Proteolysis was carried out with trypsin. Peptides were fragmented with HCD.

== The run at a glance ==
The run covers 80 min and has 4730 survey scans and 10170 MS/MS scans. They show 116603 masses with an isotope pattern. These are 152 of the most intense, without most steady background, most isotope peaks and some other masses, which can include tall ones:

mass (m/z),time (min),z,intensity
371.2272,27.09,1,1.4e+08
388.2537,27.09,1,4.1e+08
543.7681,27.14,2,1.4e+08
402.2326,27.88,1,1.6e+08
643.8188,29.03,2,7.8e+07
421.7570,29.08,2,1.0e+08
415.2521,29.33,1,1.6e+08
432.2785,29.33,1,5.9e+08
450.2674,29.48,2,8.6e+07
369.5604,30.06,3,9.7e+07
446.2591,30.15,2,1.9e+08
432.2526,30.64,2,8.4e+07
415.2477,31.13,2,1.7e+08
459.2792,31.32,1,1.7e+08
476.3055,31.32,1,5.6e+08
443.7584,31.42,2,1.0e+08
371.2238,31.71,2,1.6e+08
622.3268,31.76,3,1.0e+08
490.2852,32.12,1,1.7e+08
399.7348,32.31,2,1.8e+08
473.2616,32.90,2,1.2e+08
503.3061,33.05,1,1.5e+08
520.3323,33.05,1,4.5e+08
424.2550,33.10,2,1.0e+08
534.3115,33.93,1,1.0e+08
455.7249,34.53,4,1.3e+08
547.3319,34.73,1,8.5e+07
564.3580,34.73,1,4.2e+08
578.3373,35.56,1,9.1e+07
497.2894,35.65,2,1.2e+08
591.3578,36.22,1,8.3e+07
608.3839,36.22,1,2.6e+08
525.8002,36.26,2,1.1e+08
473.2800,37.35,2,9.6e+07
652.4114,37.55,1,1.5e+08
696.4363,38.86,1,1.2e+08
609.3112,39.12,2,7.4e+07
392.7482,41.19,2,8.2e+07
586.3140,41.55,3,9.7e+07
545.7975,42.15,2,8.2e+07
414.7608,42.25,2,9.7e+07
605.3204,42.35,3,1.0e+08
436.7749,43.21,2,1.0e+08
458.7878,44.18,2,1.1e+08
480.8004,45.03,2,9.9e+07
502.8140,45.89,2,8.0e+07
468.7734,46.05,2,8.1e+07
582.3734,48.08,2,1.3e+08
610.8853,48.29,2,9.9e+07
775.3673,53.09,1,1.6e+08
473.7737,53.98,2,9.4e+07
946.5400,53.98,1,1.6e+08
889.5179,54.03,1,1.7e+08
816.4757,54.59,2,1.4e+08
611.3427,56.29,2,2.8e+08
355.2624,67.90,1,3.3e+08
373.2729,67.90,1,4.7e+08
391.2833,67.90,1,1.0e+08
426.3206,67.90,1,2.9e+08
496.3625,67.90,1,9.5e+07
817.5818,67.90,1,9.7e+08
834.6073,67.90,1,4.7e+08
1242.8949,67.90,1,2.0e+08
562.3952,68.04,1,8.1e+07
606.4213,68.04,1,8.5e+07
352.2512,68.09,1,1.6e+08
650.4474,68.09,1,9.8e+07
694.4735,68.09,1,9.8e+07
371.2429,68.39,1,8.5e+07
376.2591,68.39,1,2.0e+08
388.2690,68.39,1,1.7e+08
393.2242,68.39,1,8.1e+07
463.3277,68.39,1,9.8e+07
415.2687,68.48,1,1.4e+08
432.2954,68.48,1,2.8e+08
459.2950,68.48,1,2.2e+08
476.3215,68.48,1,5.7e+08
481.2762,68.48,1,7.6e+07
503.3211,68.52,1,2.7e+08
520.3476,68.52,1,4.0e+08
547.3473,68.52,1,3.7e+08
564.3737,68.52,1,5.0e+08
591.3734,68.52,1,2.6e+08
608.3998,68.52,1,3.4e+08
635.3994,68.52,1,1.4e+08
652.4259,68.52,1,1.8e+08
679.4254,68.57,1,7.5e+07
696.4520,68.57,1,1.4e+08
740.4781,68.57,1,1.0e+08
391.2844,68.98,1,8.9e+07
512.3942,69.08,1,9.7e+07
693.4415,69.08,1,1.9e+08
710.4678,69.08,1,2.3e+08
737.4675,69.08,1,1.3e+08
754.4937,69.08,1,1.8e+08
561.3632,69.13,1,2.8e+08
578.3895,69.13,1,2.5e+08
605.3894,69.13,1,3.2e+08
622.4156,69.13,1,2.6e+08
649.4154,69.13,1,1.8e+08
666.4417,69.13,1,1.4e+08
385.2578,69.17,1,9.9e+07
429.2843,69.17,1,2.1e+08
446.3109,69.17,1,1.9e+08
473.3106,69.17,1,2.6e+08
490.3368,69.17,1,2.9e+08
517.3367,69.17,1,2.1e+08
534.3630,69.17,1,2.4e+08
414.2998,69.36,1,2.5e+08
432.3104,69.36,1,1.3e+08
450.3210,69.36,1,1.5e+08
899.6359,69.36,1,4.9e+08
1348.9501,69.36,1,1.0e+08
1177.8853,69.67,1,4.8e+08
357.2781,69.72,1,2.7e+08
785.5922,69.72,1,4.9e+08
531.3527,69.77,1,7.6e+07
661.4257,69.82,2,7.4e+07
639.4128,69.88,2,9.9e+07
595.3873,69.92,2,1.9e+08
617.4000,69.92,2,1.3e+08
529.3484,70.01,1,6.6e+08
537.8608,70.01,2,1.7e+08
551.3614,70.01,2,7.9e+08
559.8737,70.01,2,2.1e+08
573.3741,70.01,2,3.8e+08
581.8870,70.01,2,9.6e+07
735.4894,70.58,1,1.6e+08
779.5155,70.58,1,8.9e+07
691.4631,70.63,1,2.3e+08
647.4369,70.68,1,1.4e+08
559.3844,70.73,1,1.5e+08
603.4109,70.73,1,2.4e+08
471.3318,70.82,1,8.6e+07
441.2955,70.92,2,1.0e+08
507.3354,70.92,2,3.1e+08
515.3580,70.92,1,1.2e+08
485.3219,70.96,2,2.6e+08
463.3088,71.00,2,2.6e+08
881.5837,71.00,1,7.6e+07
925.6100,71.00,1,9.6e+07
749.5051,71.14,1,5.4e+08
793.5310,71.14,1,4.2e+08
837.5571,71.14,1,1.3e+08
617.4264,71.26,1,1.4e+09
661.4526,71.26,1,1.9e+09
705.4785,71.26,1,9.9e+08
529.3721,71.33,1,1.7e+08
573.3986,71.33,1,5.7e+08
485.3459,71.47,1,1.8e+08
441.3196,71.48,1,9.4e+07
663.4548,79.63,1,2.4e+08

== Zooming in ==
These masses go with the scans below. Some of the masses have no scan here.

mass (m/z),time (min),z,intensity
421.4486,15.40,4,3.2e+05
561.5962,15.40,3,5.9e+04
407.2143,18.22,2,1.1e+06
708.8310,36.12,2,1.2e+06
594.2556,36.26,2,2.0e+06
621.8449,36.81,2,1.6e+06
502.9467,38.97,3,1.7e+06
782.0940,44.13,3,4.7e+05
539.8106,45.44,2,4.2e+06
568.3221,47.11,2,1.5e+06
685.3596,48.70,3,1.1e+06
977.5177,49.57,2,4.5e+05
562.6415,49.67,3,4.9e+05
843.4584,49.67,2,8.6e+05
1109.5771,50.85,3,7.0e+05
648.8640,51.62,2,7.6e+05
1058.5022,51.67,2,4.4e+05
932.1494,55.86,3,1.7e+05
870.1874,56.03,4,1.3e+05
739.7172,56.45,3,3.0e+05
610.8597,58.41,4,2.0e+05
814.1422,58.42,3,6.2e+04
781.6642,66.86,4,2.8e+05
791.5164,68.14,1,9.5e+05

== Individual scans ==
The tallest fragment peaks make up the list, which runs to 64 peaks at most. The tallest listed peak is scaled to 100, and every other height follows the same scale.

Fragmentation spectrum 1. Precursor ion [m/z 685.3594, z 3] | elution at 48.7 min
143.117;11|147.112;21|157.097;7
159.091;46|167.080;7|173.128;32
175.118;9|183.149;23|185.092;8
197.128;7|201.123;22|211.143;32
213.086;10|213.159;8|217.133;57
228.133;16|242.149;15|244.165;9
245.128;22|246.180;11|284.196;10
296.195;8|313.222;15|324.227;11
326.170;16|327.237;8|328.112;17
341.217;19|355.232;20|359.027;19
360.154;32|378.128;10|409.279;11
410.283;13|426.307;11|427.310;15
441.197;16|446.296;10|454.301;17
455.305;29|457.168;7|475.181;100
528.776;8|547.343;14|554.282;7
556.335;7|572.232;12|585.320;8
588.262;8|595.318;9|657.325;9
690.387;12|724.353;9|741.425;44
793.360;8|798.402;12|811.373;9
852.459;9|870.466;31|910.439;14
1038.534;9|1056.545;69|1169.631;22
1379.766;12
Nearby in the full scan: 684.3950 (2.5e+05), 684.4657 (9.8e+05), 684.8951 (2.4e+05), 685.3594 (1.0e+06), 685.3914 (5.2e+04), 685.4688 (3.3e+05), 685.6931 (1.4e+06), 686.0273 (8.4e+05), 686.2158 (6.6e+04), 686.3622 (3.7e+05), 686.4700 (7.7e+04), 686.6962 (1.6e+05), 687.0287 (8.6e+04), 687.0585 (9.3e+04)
Call: ISPFDDPLIWEGHTSLVK
Certainty: confident, 99%
Competing matches: none
Fragment ions: 147.112 y(1), 159.091 immonium W, 173.128 a(2), 201.123 b(2), 246.180 y(2), 324.227 PLI internal, 326.170 DPL internal, 328.112 DDP internal, 360.154 PFD internal, 378.128 FDD internal, 441.197 DDPL internal, 446.296 y(4), 475.181 PFDD internal, 528.776 y(9)^2, 547.343 y(5), 572.232 PFDDP internal, 585.320 y(10)^2, 690.387 y(12)^2, 741.425 y(7), 852.459 y(8)-H2O, 870.466 y(8), 1038.534 y(9)-H2O, 1056.545 y(9), 1169.631 y(10), 1379.766 y(12)

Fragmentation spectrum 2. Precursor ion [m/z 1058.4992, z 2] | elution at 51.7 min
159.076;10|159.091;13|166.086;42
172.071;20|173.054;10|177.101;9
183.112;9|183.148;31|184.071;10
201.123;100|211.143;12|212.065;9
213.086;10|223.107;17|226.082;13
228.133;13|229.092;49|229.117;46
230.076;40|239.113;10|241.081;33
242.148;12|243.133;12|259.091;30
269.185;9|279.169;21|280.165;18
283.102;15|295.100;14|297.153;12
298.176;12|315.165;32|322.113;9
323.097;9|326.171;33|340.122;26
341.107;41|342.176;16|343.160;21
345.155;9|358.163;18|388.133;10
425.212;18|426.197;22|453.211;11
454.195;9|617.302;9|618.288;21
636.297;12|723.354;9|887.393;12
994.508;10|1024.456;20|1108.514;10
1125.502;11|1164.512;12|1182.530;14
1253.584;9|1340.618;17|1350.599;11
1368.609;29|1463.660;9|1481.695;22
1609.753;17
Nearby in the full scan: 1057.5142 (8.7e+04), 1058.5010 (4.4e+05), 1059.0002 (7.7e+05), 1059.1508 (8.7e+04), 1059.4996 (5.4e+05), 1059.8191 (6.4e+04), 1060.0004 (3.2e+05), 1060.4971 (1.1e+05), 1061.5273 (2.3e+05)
Call: DLEEETGLHTGWIQNGGLF
Certainty: confident, 99%
Competing matches: none
Fragment ions: 159.091 immonium W, 166.086 y(1), 201.123 a(2), 228.133 GGL internal, 229.092 NGG internal, 229.117 b(2), 279.169 y(2), 342.176 NGGL internal, 345.155 TGW internal, 358.163 b(3), 388.133 EEE internal, 618.288 y(6)-NH3, 887.393 b(8), 1024.456 b(9), 1125.502 b(10), 1164.512 b(11)-H2O, 1182.530 b(11), 1340.618 a(12), 1350.599 b(12)-H2O, 1368.609 b(12), 1463.660 b(13)-H2O, 1481.695 b(13), 1609.753 b(14)

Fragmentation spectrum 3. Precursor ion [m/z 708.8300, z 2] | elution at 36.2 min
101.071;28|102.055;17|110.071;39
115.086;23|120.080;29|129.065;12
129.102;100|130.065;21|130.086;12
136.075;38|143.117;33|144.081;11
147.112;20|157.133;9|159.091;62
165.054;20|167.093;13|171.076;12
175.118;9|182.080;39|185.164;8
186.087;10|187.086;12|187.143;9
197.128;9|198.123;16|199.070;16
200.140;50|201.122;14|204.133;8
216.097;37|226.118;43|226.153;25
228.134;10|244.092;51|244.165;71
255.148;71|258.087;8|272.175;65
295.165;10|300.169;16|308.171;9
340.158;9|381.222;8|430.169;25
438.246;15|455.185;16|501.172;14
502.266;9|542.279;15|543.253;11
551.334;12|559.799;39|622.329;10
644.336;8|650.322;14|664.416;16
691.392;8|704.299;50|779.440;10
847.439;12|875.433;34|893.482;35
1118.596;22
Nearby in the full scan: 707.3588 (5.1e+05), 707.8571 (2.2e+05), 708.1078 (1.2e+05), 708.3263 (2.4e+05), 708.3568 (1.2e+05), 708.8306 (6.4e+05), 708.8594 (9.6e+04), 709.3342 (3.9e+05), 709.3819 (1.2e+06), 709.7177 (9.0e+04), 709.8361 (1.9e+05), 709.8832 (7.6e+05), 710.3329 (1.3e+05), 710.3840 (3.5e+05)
Call: [Carbamidomethyl]-GEWLAVPC[Carbamidomethyl]QDGK
Certainty: leaning, 70%
Competing matches: none of these (doubtful, 30%)
Fragment ions: 101.071 immonium Q, 102.055 immonium E, 129.102 y(1)-H2O, 130.086 y(1)-NH3, 147.112 y(1), 159.091 immonium W, 204.133 y(2), 216.097 a(2), 244.092 b(2), 430.169 b(3), 543.253 b(4), 704.299 y(6)

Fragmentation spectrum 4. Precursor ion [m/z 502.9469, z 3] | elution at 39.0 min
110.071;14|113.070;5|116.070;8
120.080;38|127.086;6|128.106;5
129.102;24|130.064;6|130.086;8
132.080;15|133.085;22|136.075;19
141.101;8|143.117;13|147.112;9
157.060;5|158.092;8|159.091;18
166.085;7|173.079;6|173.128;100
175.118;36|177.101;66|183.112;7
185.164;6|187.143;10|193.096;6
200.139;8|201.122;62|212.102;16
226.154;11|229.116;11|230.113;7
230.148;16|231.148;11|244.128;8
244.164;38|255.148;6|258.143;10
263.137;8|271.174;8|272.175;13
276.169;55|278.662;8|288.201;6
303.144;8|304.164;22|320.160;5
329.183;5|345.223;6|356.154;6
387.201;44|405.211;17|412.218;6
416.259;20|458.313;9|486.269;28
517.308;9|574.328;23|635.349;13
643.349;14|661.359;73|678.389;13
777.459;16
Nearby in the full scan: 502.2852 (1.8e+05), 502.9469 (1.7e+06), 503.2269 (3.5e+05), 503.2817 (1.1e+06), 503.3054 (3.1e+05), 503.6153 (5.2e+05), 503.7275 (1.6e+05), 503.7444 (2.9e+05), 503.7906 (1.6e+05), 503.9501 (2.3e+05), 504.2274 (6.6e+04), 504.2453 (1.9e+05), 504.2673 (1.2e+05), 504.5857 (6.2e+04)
Call: [Carbamidomethyl]-FVTVQTISGTGALR
Certainty: leaning, 75%
Competing matches: none of these (doubtful, 25%)
Fragment ions: 120.080 immonium F, 158.092 y(1)-NH3, 173.128 VT-CO internal, 175.118 y(1), 177.101 a(1), 183.112 VT-H2O internal, 201.122 VT internal, 212.102 QT-H2O internal, 230.113 QT internal, 258.143 ISG internal, 271.174 y(2)-NH3, 276.169 a(2), 278.662 y(6)-H2O^2, 288.201 y(2), 304.164 b(2), 329.183 TVQ internal, 387.201 b(3)-H2O, 405.211 b(3), 416.259 y(4), 486.269 b(4)-H2O, 517.308 y(5), 574.328 y(6), 643.349 y(7)-H2O, 661.359 y(7)

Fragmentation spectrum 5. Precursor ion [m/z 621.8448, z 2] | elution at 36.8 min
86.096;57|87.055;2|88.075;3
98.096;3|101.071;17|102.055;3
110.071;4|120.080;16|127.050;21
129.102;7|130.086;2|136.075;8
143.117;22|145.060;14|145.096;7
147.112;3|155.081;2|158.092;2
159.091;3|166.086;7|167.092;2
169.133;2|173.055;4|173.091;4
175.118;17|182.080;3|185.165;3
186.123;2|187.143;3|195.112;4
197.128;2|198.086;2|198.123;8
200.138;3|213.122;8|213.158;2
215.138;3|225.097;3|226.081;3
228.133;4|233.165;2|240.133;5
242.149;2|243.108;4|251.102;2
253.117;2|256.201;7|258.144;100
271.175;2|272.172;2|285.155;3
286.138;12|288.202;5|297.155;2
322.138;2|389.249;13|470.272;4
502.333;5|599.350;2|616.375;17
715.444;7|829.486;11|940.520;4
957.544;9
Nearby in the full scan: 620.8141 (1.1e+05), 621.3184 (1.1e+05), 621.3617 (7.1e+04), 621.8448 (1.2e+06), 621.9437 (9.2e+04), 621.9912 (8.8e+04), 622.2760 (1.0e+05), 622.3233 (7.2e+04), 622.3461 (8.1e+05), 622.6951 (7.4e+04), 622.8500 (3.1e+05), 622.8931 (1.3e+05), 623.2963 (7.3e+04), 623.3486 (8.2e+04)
Call: [Carbamidomethyl]-DLQNVNITLR
Certainty: fairly confident, 85%
Competing matches: none of these (doubtful, 15%)
Fragment ions: 86.096 immonium L/I, 87.055 immonium N, 101.071 immonium Q, 145.060 a(1), 158.092 y(1)-NH3, 173.055 b(1), 175.118 y(1), 187.143 IT-CO internal, 197.128 IT-H2O internal, 200.138 NI-CO internal, 215.138 IT internal, 228.133 NI internal, 242.149 LQ internal, 243.108 QN internal, 258.144 a(2), 271.175 y(2)-NH3, 286.138 b(2), 288.202 y(2), 389.249 y(3), 470.272 y(8)-H2O^2, 502.333 y(4), 599.350 y(5)-NH3, 616.375 y(5), 715.444 y(6), 829.486 y(7), 940.520 y(8)-NH3, 957.544 y(8)

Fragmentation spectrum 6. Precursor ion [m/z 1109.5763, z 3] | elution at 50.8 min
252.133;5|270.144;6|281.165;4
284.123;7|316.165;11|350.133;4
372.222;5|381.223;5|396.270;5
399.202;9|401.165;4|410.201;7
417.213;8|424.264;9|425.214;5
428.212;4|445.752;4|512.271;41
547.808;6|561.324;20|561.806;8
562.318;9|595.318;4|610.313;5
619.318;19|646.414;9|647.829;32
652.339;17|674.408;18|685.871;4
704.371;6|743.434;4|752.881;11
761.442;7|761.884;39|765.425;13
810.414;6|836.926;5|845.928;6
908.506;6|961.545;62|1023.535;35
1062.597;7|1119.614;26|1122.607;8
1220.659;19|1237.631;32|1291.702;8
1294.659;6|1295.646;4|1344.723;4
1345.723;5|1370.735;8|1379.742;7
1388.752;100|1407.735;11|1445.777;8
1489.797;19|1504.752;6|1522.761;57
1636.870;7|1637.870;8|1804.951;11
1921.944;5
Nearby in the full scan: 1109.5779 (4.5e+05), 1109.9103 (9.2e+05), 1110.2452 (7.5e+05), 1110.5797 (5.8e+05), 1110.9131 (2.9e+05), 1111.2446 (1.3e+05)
Call: [Carbamidomethyl]-RPIHLSFDVDGLDPAFTPATGTPVLGGLSYR
Certainty: leaning, 75%
Competing matches: none of these (doubtful, 25%)
Fragment ions: 252.133 TPA-H2O internal, 270.144 TPA internal, 281.165 b(4)^2, 284.123 DPA internal, 316.165 PAF internal, 350.133 SFD internal, 372.222 b(6)-H2O^2, 381.223 b(6)^2, 396.270 a(3), 401.165 DGLD internal, 417.213 PAFT internal, 424.264 b(3), 425.214 y(3), 428.212 PATGT internal, 445.752 b(7)-H2O^2, 512.271 b(8)^2, 561.324 b(4), 561.806 b(9)^2, 595.318 y(5), 610.313 b(10)-H2O^2, 619.318 b(10)^2, 646.414 a(5), 647.829 b(11)^2, 652.339 y(6), 674.408 b(5), 685.871 y(14)-H2O^2, 704.371 b(12)^2, 743.434 b(6)-H2O, 752.881 b(13)-H2O^2, 761.442 b(6), 761.884 b(13)^2, 765.425 y(7), 810.414 b(14)^2, 836.926 b(15)-H2O^2, 845.928 b(15)^2, 908.506 b(7), 961.545 y(9), 1023.535 b(8), 1062.597 y(10), 1119.614 y(11), 1122.607 b(9), 1220.659 y(12), 1237.631 b(10), 1291.702 y(13), 1294.659 b(11), 1370.735 y(14)-H2O, 1379.742 a(12), 1388.752 y(14), 1407.735 b(12), 1489.797 y(15), 1504.752 b(13)-H2O, 1522.761 b(13), 1636.870 y(16), 1637.870 y(16)+i, 1804.951 y(18), 1921.944 b(17)-NH3

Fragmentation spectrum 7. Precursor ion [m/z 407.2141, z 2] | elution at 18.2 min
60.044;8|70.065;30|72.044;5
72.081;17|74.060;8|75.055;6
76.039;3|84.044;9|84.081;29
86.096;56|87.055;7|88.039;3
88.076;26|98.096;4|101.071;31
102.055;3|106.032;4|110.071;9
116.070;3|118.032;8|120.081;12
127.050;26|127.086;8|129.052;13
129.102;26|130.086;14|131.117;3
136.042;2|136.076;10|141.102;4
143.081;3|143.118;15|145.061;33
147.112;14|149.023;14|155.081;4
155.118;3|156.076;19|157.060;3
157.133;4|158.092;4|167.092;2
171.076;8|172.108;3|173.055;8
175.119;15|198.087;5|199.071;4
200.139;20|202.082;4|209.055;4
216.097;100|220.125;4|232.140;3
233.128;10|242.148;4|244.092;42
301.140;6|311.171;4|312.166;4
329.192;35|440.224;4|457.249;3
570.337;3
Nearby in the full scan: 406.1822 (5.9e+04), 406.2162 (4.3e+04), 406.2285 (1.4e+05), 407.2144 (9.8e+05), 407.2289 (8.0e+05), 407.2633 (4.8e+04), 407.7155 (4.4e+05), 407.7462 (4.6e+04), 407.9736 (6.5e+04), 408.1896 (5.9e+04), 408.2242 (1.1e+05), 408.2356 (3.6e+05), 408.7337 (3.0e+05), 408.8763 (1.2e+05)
Call: [Carbamidomethyl]-DALQPGR
Certainty: fairly confident, 85%
Competing matches: none of these (doubtful, 15%)
Fragment ions: 70.065 immonium P, 84.044 immonium Q-NH3, 86.096 immonium L/I, 88.039 immonium D, 101.071 immonium Q, 127.086 PG-CO internal, 145.061 a(1), 155.081 PG internal, 158.092 y(1)-NH3, 173.055 b(1), 175.119 y(1), 216.097 a(2), 232.140 y(2), 242.148 LQ internal, 244.092 b(2), 312.166 y(3)-NH3, 329.192 y(3), 440.224 y(4)-NH3, 457.249 y(4), 570.337 y(5)

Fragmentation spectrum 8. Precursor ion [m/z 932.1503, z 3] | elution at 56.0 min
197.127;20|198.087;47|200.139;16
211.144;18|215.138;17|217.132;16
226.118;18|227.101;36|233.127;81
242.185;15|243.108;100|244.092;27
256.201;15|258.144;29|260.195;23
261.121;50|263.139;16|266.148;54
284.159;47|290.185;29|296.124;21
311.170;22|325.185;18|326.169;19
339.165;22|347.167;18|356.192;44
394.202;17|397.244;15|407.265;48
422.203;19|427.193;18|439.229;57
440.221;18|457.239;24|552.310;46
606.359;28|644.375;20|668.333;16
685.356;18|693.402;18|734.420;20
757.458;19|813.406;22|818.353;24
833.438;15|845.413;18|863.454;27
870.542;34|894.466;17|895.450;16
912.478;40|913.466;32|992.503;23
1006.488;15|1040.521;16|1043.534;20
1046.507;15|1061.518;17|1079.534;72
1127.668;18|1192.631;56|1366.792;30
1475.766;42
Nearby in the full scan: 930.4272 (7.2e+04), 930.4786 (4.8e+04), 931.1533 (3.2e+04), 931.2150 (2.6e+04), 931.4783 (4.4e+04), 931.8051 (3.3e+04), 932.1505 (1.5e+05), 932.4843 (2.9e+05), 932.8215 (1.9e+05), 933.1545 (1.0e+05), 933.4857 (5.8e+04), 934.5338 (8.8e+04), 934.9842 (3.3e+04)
Call: [Carbamidomethyl]-GQLTIDQVFPYPSVLSEEQAQFLK
Certainty: leaning, 70%
Competing matches: none of these (doubtful, 30%)
Fragment ions: 197.127 LT-H2O internal, 215.138 LT internal, 233.127 PY-CO internal, 242.185 y(2)-H2O, 243.108 b(2), 244.092 DQ internal, 260.195 y(2), 261.121 PY internal, 266.148 PSV-H2O internal, 284.159 PSV internal, 339.165 b(3)-NH3, 356.192 b(3), 397.244 PSVL internal, 407.265 y(3), 439.229 b(4)-H2O, 457.239 b(4), 552.310 b(5)-H2O, 606.359 y(5), 685.356 b(6), 734.420 y(6), 813.406 b(7), 863.454 y(7), 894.466 b(8)-H2O, 895.450 b(8)-NH3, 912.478 b(8), 992.503 y(8), 1061.518 y(9)-H2O, 1079.534 y(9), 1192.631 y(10), 1475.766 y(13)

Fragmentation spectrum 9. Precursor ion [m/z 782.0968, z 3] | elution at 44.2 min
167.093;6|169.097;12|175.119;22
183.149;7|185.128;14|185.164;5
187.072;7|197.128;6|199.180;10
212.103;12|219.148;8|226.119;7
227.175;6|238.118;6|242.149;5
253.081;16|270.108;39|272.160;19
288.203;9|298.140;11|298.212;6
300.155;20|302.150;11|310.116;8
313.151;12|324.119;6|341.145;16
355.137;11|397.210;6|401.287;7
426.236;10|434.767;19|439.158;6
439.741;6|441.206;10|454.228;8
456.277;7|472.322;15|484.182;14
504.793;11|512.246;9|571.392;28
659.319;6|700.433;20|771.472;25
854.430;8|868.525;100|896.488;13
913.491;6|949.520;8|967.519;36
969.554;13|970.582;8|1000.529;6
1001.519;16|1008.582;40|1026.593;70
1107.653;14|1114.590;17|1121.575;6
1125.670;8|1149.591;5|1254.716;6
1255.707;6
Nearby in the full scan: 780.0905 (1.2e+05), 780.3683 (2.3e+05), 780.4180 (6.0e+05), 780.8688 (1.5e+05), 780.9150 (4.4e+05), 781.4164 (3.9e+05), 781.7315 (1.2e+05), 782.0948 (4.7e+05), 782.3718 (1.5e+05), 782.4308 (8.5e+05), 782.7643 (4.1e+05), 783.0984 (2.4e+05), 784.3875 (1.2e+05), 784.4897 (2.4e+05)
Call: ALIGM[Carbamidomethyl]TAGATGAFVGTPAEVALIR
Certainty: doubtful, 15%
Competing matches: [Carbamidomethyl]-ALIGMTAGATGAFVGTPAEVALIR (doubtful, 15%); none of these (leaning, 70%)
Localization is not certain.
Fragment ions for the first candidate: 169.097 PA internal, 175.119 y(1), 185.128 b(2), 199.180 LI-CO internal, 227.175 LI internal, 288.203 y(2), 298.140 PAE internal, 298.212 b(3), 300.155 AEV internal, 397.210 PAEV internal, 401.287 y(3), 434.767 y(8)^2, 472.322 y(4), 504.793 y(10)-H2O^2, 571.392 y(5), 700.433 y(6), 771.472 y(7), 868.525 y(8), 1001.519 b(11), 1008.582 y(10)-H2O, 1026.593 y(10), 1107.653 y(11)-H2O, 1125.670 y(11), 1254.716 y(12)-H2O, 1255.707 y(12)-NH3

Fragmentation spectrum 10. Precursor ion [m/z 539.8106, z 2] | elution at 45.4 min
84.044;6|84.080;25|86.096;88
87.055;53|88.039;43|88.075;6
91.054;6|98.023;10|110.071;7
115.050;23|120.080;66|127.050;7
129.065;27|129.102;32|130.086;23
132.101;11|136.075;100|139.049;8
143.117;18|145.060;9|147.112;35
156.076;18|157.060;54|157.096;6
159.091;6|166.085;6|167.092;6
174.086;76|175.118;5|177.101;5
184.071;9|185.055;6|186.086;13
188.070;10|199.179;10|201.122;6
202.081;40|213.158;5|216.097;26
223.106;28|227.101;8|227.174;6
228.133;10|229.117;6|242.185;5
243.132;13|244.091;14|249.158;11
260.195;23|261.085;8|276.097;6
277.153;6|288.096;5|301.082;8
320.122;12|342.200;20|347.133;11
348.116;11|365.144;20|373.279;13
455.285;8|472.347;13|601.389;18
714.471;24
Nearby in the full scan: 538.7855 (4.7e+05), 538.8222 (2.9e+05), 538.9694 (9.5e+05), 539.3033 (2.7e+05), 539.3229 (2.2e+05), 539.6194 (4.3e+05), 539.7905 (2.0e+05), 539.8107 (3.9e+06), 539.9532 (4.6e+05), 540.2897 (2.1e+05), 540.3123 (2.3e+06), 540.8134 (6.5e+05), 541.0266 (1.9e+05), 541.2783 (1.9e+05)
Call: NSYLEVLLK
Certainty: confident, 99%
Competing matches: none
Fragment ions: 84.044 immonium E-H2O, 84.080 immonium K-NH3, 86.096 immonium L/I, 87.055 a(1), 129.102 y(1)-H2O, 130.086 y(1)-NH3, 136.075 immonium Y, 147.112 y(1), 174.086 a(2), 184.071 b(2)-H2O, 185.055 b(2)-NH3, 199.179 LL-CO internal, 201.122 EV-CO internal, 202.081 b(2), 213.158 VL internal, 227.174 LL internal, 229.117 EV internal, 242.185 y(2)-H2O, 243.132 LE internal, 249.158 YL-CO internal, 260.195 y(2), 277.153 YL internal, 342.200 LEV internal, 347.133 b(3)-H2O, 348.116 b(3)-NH3, 365.144 b(3), 373.279 y(3), 455.285 LEVL internal, 472.347 y(4), 601.389 y(5), 714.471 y(6)

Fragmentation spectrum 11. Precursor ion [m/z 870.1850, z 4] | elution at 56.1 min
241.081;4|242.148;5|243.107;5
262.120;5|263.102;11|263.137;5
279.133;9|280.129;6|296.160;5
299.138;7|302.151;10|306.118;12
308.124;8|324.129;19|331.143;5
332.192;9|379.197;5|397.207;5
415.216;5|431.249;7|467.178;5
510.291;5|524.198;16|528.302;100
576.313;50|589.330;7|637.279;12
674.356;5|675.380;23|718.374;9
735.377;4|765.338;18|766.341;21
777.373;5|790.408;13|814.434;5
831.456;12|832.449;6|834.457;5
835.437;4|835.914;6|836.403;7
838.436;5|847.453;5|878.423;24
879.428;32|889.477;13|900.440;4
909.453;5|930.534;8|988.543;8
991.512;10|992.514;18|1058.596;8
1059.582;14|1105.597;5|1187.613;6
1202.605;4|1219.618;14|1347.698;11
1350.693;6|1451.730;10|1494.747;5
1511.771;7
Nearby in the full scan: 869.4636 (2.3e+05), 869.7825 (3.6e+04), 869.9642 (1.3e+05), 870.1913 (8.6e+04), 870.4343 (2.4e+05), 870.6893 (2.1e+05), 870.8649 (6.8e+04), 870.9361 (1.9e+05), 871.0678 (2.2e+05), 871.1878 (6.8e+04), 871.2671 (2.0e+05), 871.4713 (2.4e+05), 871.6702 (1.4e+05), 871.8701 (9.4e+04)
Call: [Carbamidomethyl]-YSTDVSVDEVKALASLMTYKC[Carbamidomethyl]AVVDVPFGGAK
Certainty: tentative, 40%
Competing matches: none of these (tentative, 60%)
Fragment ions: 262.120 FGG internal, 280.129 a(2), 302.151 PFG internal, 308.124 b(2), 331.143 C[Carbamidomethyl]AV internal, 332.192 y(4), 524.198 b(4), 576.313 y(6), 674.356 y(13)^2, 675.380 y(7), 790.408 y(8), 889.477 y(9), 988.543 y(10), 1059.582 y(11), 1219.618 y(12), 1347.698 y(13)

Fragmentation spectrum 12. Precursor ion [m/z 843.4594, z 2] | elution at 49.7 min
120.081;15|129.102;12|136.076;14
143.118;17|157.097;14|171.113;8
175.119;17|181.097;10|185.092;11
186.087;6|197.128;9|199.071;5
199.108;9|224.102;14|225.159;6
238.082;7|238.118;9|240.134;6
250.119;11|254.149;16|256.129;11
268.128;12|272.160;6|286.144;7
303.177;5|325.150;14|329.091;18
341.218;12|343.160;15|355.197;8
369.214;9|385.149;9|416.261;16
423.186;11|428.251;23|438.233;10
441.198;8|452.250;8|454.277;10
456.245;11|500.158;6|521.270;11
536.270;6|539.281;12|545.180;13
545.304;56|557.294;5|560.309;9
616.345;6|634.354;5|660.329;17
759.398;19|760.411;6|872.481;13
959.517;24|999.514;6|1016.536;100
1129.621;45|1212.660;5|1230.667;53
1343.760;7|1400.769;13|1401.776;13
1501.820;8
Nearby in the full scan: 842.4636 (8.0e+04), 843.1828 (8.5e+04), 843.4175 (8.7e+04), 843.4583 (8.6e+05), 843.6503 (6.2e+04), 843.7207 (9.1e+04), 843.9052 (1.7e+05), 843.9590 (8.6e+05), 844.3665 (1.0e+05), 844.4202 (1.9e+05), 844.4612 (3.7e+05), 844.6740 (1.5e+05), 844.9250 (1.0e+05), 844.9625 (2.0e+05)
Call: SPTGLTLGSLVDEIQR
Certainty: confident, 99%
Competing matches: none
Fragment ions: 143.118 GL-CO internal, 157.097 a(2), 171.113 GL internal, 175.119 y(1), 181.097 PT-H2O internal, 185.092 b(2), 199.108 PT internal, 238.118 PTG-H2O internal, 254.149 TGL-H2O internal, 256.129 PTG internal, 268.128 b(3)-H2O, 272.160 TGL internal, 303.177 y(2), 325.150 b(4)-H2O, 343.160 b(4), 369.214 PTGL internal, 416.261 y(3), 428.251 a(5), 438.233 b(5)-H2O, 456.245 b(5), 539.281 b(6)-H2O, 545.304 y(4), 557.294 b(6), 660.329 y(5), 759.398 y(6), 872.481 y(7), 959.517 y(8), 999.514 y(9)-NH3, 1016.536 y(9), 1129.621 y(10), 1212.660 y(11)-H2O, 1230.667 y(11), 1343.760 y(12), 1400.769 y(13), 1401.776 y(13)+i, 1501.820 y(14)

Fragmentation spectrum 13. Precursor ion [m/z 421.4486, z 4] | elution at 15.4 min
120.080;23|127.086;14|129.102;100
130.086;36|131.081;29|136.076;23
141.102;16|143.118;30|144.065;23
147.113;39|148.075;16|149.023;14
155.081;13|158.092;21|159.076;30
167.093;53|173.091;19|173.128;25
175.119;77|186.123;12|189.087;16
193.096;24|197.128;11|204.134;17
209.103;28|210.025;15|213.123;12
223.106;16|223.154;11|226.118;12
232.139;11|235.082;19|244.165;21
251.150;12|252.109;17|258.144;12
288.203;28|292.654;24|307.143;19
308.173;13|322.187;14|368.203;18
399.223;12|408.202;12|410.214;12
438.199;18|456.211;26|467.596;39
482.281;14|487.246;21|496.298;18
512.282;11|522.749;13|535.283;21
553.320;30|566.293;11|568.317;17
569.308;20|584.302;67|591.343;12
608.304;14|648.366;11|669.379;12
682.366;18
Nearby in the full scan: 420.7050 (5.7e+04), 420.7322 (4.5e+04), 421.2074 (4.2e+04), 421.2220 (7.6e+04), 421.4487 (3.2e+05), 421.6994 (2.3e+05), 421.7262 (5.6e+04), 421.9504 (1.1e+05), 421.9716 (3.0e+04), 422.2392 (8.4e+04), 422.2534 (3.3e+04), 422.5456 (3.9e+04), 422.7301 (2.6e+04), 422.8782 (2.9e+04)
Call: DTNHGPQNHEAH[Carbamidomethyl]LR
Certainty: fairly confident, 90%
Competing matches: none
Fragment ions: 158.092 y(1)-NH3, 175.119 y(1), 189.087 a(2), 288.203 y(2), 410.214 y(6)^2, 482.281 y(3), 522.749 y(8)-NH3^2, 553.320 y(4), 608.304 y(10)^2, 682.366 y(5)

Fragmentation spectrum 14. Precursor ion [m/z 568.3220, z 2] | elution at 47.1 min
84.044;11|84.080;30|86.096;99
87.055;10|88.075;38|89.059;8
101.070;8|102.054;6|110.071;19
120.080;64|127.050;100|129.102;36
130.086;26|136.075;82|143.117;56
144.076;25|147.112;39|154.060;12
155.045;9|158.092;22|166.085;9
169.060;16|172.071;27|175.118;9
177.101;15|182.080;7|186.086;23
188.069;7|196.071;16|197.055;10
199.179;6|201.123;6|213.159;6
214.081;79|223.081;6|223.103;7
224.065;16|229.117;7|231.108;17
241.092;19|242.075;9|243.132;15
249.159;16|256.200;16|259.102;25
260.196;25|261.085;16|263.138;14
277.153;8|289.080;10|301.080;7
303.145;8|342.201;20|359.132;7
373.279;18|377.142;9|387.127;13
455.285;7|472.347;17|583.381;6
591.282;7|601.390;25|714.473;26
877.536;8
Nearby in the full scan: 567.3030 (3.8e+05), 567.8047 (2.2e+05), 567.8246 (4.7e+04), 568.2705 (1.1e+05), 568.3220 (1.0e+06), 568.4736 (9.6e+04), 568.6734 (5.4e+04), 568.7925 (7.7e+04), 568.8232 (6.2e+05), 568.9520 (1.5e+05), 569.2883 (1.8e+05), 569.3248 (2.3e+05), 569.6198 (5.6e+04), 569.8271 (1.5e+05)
Against scan 10, the neutral mass is about 57.02 Da heavier. Recurring here: scan 10's y(1), y(2), y(3), y(4), y(5) and y(6). Shifted by that mass: scan 10's b(2) to 259.102.
Call: [Carbamidomethyl]-NSYLEVLLK
Certainty: fairly confident, 85%
Competing matches: none of these (doubtful, 15%)
Fragment ions: 84.044 immonium E-H2O, 84.080 immonium K-NH3, 86.096 immonium L/I, 87.055 immonium N, 102.054 immonium E, 129.102 y(1)-H2O, 130.086 y(1)-NH3, 136.075 immonium Y, 144.076 a(1), 147.112 y(1), 172.071 b(1), 231.108 a(2), 241.092 b(2)-H2O, 242.075 b(2)-NH3, 259.102 b(2), 260.196 y(2), 342.201 LEV internal, 373.279 y(3), 455.285 LEVL internal, 472.347 y(4), 583.381 y(5)-H2O, 601.390 y(5), 714.473 y(6), 877.536 y(7)

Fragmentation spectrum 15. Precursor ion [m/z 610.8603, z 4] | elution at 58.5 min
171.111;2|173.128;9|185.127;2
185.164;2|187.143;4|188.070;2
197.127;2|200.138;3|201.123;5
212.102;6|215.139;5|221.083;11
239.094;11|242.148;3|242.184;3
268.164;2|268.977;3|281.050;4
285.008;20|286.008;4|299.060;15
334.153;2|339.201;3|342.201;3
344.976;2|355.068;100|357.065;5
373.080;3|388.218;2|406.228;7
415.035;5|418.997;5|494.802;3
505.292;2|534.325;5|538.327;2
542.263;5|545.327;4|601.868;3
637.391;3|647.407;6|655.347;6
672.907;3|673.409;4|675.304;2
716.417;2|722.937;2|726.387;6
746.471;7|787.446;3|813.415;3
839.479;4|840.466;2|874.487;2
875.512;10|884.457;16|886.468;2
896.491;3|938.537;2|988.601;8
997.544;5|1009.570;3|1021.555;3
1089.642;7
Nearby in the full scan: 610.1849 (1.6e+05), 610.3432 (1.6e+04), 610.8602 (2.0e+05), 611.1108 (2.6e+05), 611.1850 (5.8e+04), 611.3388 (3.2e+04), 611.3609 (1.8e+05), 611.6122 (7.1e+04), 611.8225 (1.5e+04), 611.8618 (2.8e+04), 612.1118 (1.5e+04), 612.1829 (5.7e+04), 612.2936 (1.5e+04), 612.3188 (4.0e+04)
Call: ASAIARQADIVAALTLEVLKGTTK
Certainty: confident, 99%
Competing matches: none
Fragment ions: 212.102 b(3)-H2O, 242.148 VAA internal, 342.201 LEV internal, 388.218 y(4)-H2O, 406.228 y(4), 494.802 y(9)^2, 534.325 y(5), 545.327 y(10)^2, 601.868 y(11)^2, 637.391 y(12)^2, 647.407 y(6), 672.907 y(13)^2, 673.409 y(13)^2+i, 746.471 y(7), 875.512 y(8), 884.457 b(9), 988.601 y(9), 997.544 b(10), 1009.570 b(20)-NH3^2, 1089.642 y(10)

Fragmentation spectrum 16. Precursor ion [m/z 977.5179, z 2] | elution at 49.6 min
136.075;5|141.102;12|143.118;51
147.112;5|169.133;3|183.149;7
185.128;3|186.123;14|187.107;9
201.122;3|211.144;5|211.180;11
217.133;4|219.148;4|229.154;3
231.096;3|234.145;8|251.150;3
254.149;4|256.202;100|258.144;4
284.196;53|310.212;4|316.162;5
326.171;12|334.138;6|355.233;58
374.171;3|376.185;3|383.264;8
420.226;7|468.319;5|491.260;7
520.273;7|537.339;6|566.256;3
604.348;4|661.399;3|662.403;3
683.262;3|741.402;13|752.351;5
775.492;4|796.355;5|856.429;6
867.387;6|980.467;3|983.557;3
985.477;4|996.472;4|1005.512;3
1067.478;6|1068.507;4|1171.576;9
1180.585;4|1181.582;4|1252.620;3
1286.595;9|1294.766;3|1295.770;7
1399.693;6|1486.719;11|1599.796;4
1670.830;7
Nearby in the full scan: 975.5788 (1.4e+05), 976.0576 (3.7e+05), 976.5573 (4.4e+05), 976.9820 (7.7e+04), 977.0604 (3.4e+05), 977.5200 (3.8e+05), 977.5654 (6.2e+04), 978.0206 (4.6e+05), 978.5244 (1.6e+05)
Call: [Carbamidomethyl]-LIALSIDSVEDHLAWSK
Certainty: leaning, 75%
Competing matches: none of these (doubtful, 25%)
Fragment ions: 143.118 a(1), 147.112 y(1), 185.128 IA internal, 187.107 SV internal, 201.122 LS internal, 234.145 y(2), 251.150 HL internal, 256.202 a(2), 284.196 b(2), 355.233 b(3), 420.226 y(3), 468.319 b(4), 491.260 y(4), 537.339 b(5)-H2O, 604.348 y(5), 741.402 y(6), 856.429 y(7), 985.477 y(8), 1171.576 y(10), 1286.595 y(11), 1399.693 y(12), 1486.719 y(13), 1599.796 y(14), 1670.830 y(15)

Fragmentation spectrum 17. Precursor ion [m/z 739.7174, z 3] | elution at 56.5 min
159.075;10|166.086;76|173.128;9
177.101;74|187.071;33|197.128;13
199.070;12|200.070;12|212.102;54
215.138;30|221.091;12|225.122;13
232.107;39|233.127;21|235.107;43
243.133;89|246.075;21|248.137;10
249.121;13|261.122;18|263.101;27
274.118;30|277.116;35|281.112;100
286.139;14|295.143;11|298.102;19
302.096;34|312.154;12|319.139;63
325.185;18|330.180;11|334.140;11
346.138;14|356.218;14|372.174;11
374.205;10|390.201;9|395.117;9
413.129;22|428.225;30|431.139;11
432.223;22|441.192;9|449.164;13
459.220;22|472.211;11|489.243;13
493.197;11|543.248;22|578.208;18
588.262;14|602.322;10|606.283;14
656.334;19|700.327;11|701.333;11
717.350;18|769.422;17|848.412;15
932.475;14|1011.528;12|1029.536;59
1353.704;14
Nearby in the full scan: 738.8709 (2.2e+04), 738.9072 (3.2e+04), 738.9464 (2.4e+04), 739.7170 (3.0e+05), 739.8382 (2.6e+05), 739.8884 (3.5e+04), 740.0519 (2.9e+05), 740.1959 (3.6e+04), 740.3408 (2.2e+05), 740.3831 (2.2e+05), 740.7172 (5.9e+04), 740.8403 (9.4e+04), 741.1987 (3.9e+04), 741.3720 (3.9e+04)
Call: [Carbamidomethyl]-FNLGLDFPNLPYLIDGSHK
Certainty: leaning, 75%
Competing matches: none of these (doubtful, 25%)
Fragment ions: 177.101 a(1), 286.139 GLD internal, 319.139 b(2), 325.185 PNL internal, 374.205 LPY internal, 428.225 y(4), 432.223 b(3), 472.211 b(4)-NH3, 489.243 b(4), 543.248 y(5), 602.322 b(5), 656.334 y(6), 700.327 b(6)-NH3, 717.350 b(6), 769.422 y(7), 932.475 y(8), 1011.528 y(9)-H2O, 1029.536 y(9), 1353.704 y(12)

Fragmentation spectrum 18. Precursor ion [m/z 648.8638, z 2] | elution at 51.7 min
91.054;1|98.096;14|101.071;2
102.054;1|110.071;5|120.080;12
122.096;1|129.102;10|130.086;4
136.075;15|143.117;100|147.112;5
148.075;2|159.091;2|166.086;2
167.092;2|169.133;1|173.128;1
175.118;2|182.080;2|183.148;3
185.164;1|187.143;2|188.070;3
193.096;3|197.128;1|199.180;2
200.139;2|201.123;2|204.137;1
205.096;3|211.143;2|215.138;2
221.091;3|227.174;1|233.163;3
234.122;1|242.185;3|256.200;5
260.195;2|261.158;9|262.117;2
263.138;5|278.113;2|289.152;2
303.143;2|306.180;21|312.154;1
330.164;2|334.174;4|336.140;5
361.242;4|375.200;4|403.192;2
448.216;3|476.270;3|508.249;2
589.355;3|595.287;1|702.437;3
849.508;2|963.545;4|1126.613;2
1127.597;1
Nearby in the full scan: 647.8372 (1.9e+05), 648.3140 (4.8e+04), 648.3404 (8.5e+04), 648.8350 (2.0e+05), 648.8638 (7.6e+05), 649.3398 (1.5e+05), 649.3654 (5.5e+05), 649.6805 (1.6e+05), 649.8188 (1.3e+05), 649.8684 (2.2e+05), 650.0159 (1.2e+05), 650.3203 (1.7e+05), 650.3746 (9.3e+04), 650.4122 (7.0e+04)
Call: [Carbamidomethyl]-IYNFLLDTLK
Certainty: fairly confident, 90%
Competing matches: none
Fragment ions: 120.080 immonium F, 129.102 y(1)-H2O, 130.086 y(1)-NH3, 136.075 immonium Y, 143.117 a(1), 147.112 y(1), 187.143 TL-CO internal, 197.128 TL-H2O internal, 199.180 LL-CO internal, 215.138 TL internal, 227.174 LL internal, 233.163 FL-CO internal, 234.122 NF-CO internal, 242.185 y(2)-H2O, 260.195 y(2), 261.158 FL internal, 262.117 NF internal, 278.113 YN internal, 306.180 a(2), 312.154 LDT-H2O internal, 330.164 LDT internal, 334.174 b(2), 361.242 y(3), 375.200 NFL internal, 448.216 b(3), 476.270 y(4), 589.355 y(5), 595.287 b(4), 702.437 y(6), 849.508 y(7), 963.545 y(8), 1126.613 y(9)

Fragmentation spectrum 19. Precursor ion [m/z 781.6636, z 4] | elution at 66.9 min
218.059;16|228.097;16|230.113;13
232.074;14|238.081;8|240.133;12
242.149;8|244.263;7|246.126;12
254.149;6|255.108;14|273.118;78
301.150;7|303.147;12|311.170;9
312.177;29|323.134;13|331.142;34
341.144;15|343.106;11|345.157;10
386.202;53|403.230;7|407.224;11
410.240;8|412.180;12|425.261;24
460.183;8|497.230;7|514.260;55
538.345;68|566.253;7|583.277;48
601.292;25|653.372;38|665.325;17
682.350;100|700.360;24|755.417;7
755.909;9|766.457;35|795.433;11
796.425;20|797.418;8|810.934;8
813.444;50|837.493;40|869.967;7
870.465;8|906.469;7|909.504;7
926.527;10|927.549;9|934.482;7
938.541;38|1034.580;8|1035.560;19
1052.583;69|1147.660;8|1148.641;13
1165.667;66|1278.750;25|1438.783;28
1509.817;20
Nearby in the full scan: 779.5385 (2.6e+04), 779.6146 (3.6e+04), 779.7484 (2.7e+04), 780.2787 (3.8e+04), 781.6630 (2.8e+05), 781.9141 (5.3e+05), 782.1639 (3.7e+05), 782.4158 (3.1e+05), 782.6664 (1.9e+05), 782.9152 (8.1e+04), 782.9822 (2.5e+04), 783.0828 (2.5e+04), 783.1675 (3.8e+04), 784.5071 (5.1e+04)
Call: [Carbamidomethyl]-SQLQSVLLC[Carbamidomethyl]GIETQAC[Carbamidomethyl]ILNTALDLLHR
Certainty: leaning, 75%
Competing matches: none of these (doubtful, 25%)
Fragment ions: 218.059 C[Carbamidomethyl]G internal, 230.113 TQ internal, 232.074 AC[Carbamidomethyl] internal, 242.149 QL internal, 255.108 b(2)-H2O, 273.118 b(2), 301.150 TQA internal, 312.177 y(2), 331.142 LC[Carbamidomethyl]G internal, 345.157 AC[Carbamidomethyl]I internal, 386.202 b(3), 410.240 y(7)-H2O^2, 425.261 y(3), 460.183 C[Carbamidomethyl]GIE internal, 497.230 b(4)-NH3, 514.260 b(4), 538.345 y(4), 583.277 b(5)-H2O, 601.292 b(5), 653.372 y(5), 682.350 b(6)-H2O, 700.360 b(6), 755.417 y(13)^2, 766.457 y(6), 795.433 b(7)-H2O, 796.425 b(7)-NH3, 810.934 y(14)-NH3^2, 813.444 b(7), 837.493 y(7), 869.967 y(15)^2, 870.465 y(15)^2+i, 909.504 b(8)-NH3, 926.527 b(8), 934.482 y(16)^2, 938.541 y(8), 1034.580 y(9)-H2O, 1035.560 y(9)-NH3, 1052.583 y(9), 1147.660 y(10)-H2O, 1148.641 y(10)-NH3, 1165.667 y(10), 1278.750 y(11), 1438.783 y(12), 1509.817 y(13)

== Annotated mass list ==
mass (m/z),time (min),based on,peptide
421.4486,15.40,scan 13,DTNHGPQNHEAH[Carbamidomethyl]LR
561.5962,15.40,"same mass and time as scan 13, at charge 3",DTNHGPQNHEAH[Carbamidomethyl]LR
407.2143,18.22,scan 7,[Carbamidomethyl]-DALQPGR
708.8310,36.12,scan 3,[Carbamidomethyl]-GEWLAVPC[Carbamidomethyl]QDGK (uncertain)
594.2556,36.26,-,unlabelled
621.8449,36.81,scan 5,[Carbamidomethyl]-DLQNVNITLR
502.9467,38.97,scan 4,[Carbamidomethyl]-FVTVQTISGTGALR (uncertain)
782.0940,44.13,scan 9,ALIGM[Carbamidomethyl]TAGATGAFVGTPAEVALIR (only a guess)
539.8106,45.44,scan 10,NSYLEVLLK
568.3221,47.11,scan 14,[Carbamidomethyl]-NSYLEVLLK
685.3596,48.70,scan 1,ISPFDDPLIWEGHTSLVK
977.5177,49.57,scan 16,[Carbamidomethyl]-LIALSIDSVEDHLAWSK (uncertain)
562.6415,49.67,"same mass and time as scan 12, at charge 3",SPTGLTLGSLVDEIQR
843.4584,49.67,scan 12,SPTGLTLGSLVDEIQR
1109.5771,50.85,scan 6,[Carbamidomethyl]-RPIHLSFDVDGLDPAFTPATGTPVLGGLSYR (uncertain)
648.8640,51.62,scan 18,[Carbamidomethyl]-IYNFLLDTLK
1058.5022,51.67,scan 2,DLEEETGLHTGWIQNGGLF
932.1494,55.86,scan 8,[Carbamidomethyl]-GQLTIDQVFPYPSVLSEEQAQFLK (uncertain)
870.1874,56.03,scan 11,[Carbamidomethyl]-YSTDVSVDEVKALASLMTYKC[Carbamidomethyl]AVVDVPFGGAK (only a guess)
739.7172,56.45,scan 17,[Carbamidomethyl]-FNLGLDFPNLPYLIDGSHK (uncertain)
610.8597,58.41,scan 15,ASAIARQADIVAALTLEVLKGTTK
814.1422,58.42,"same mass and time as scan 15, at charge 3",ASAIARQADIVAALTLEVLKGTTK
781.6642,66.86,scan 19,[Carbamidomethyl]-SQLQSVLLC[Carbamidomethyl]GIETQAC[Carbamidomethyl]ILNTALDLLHR (uncertain)
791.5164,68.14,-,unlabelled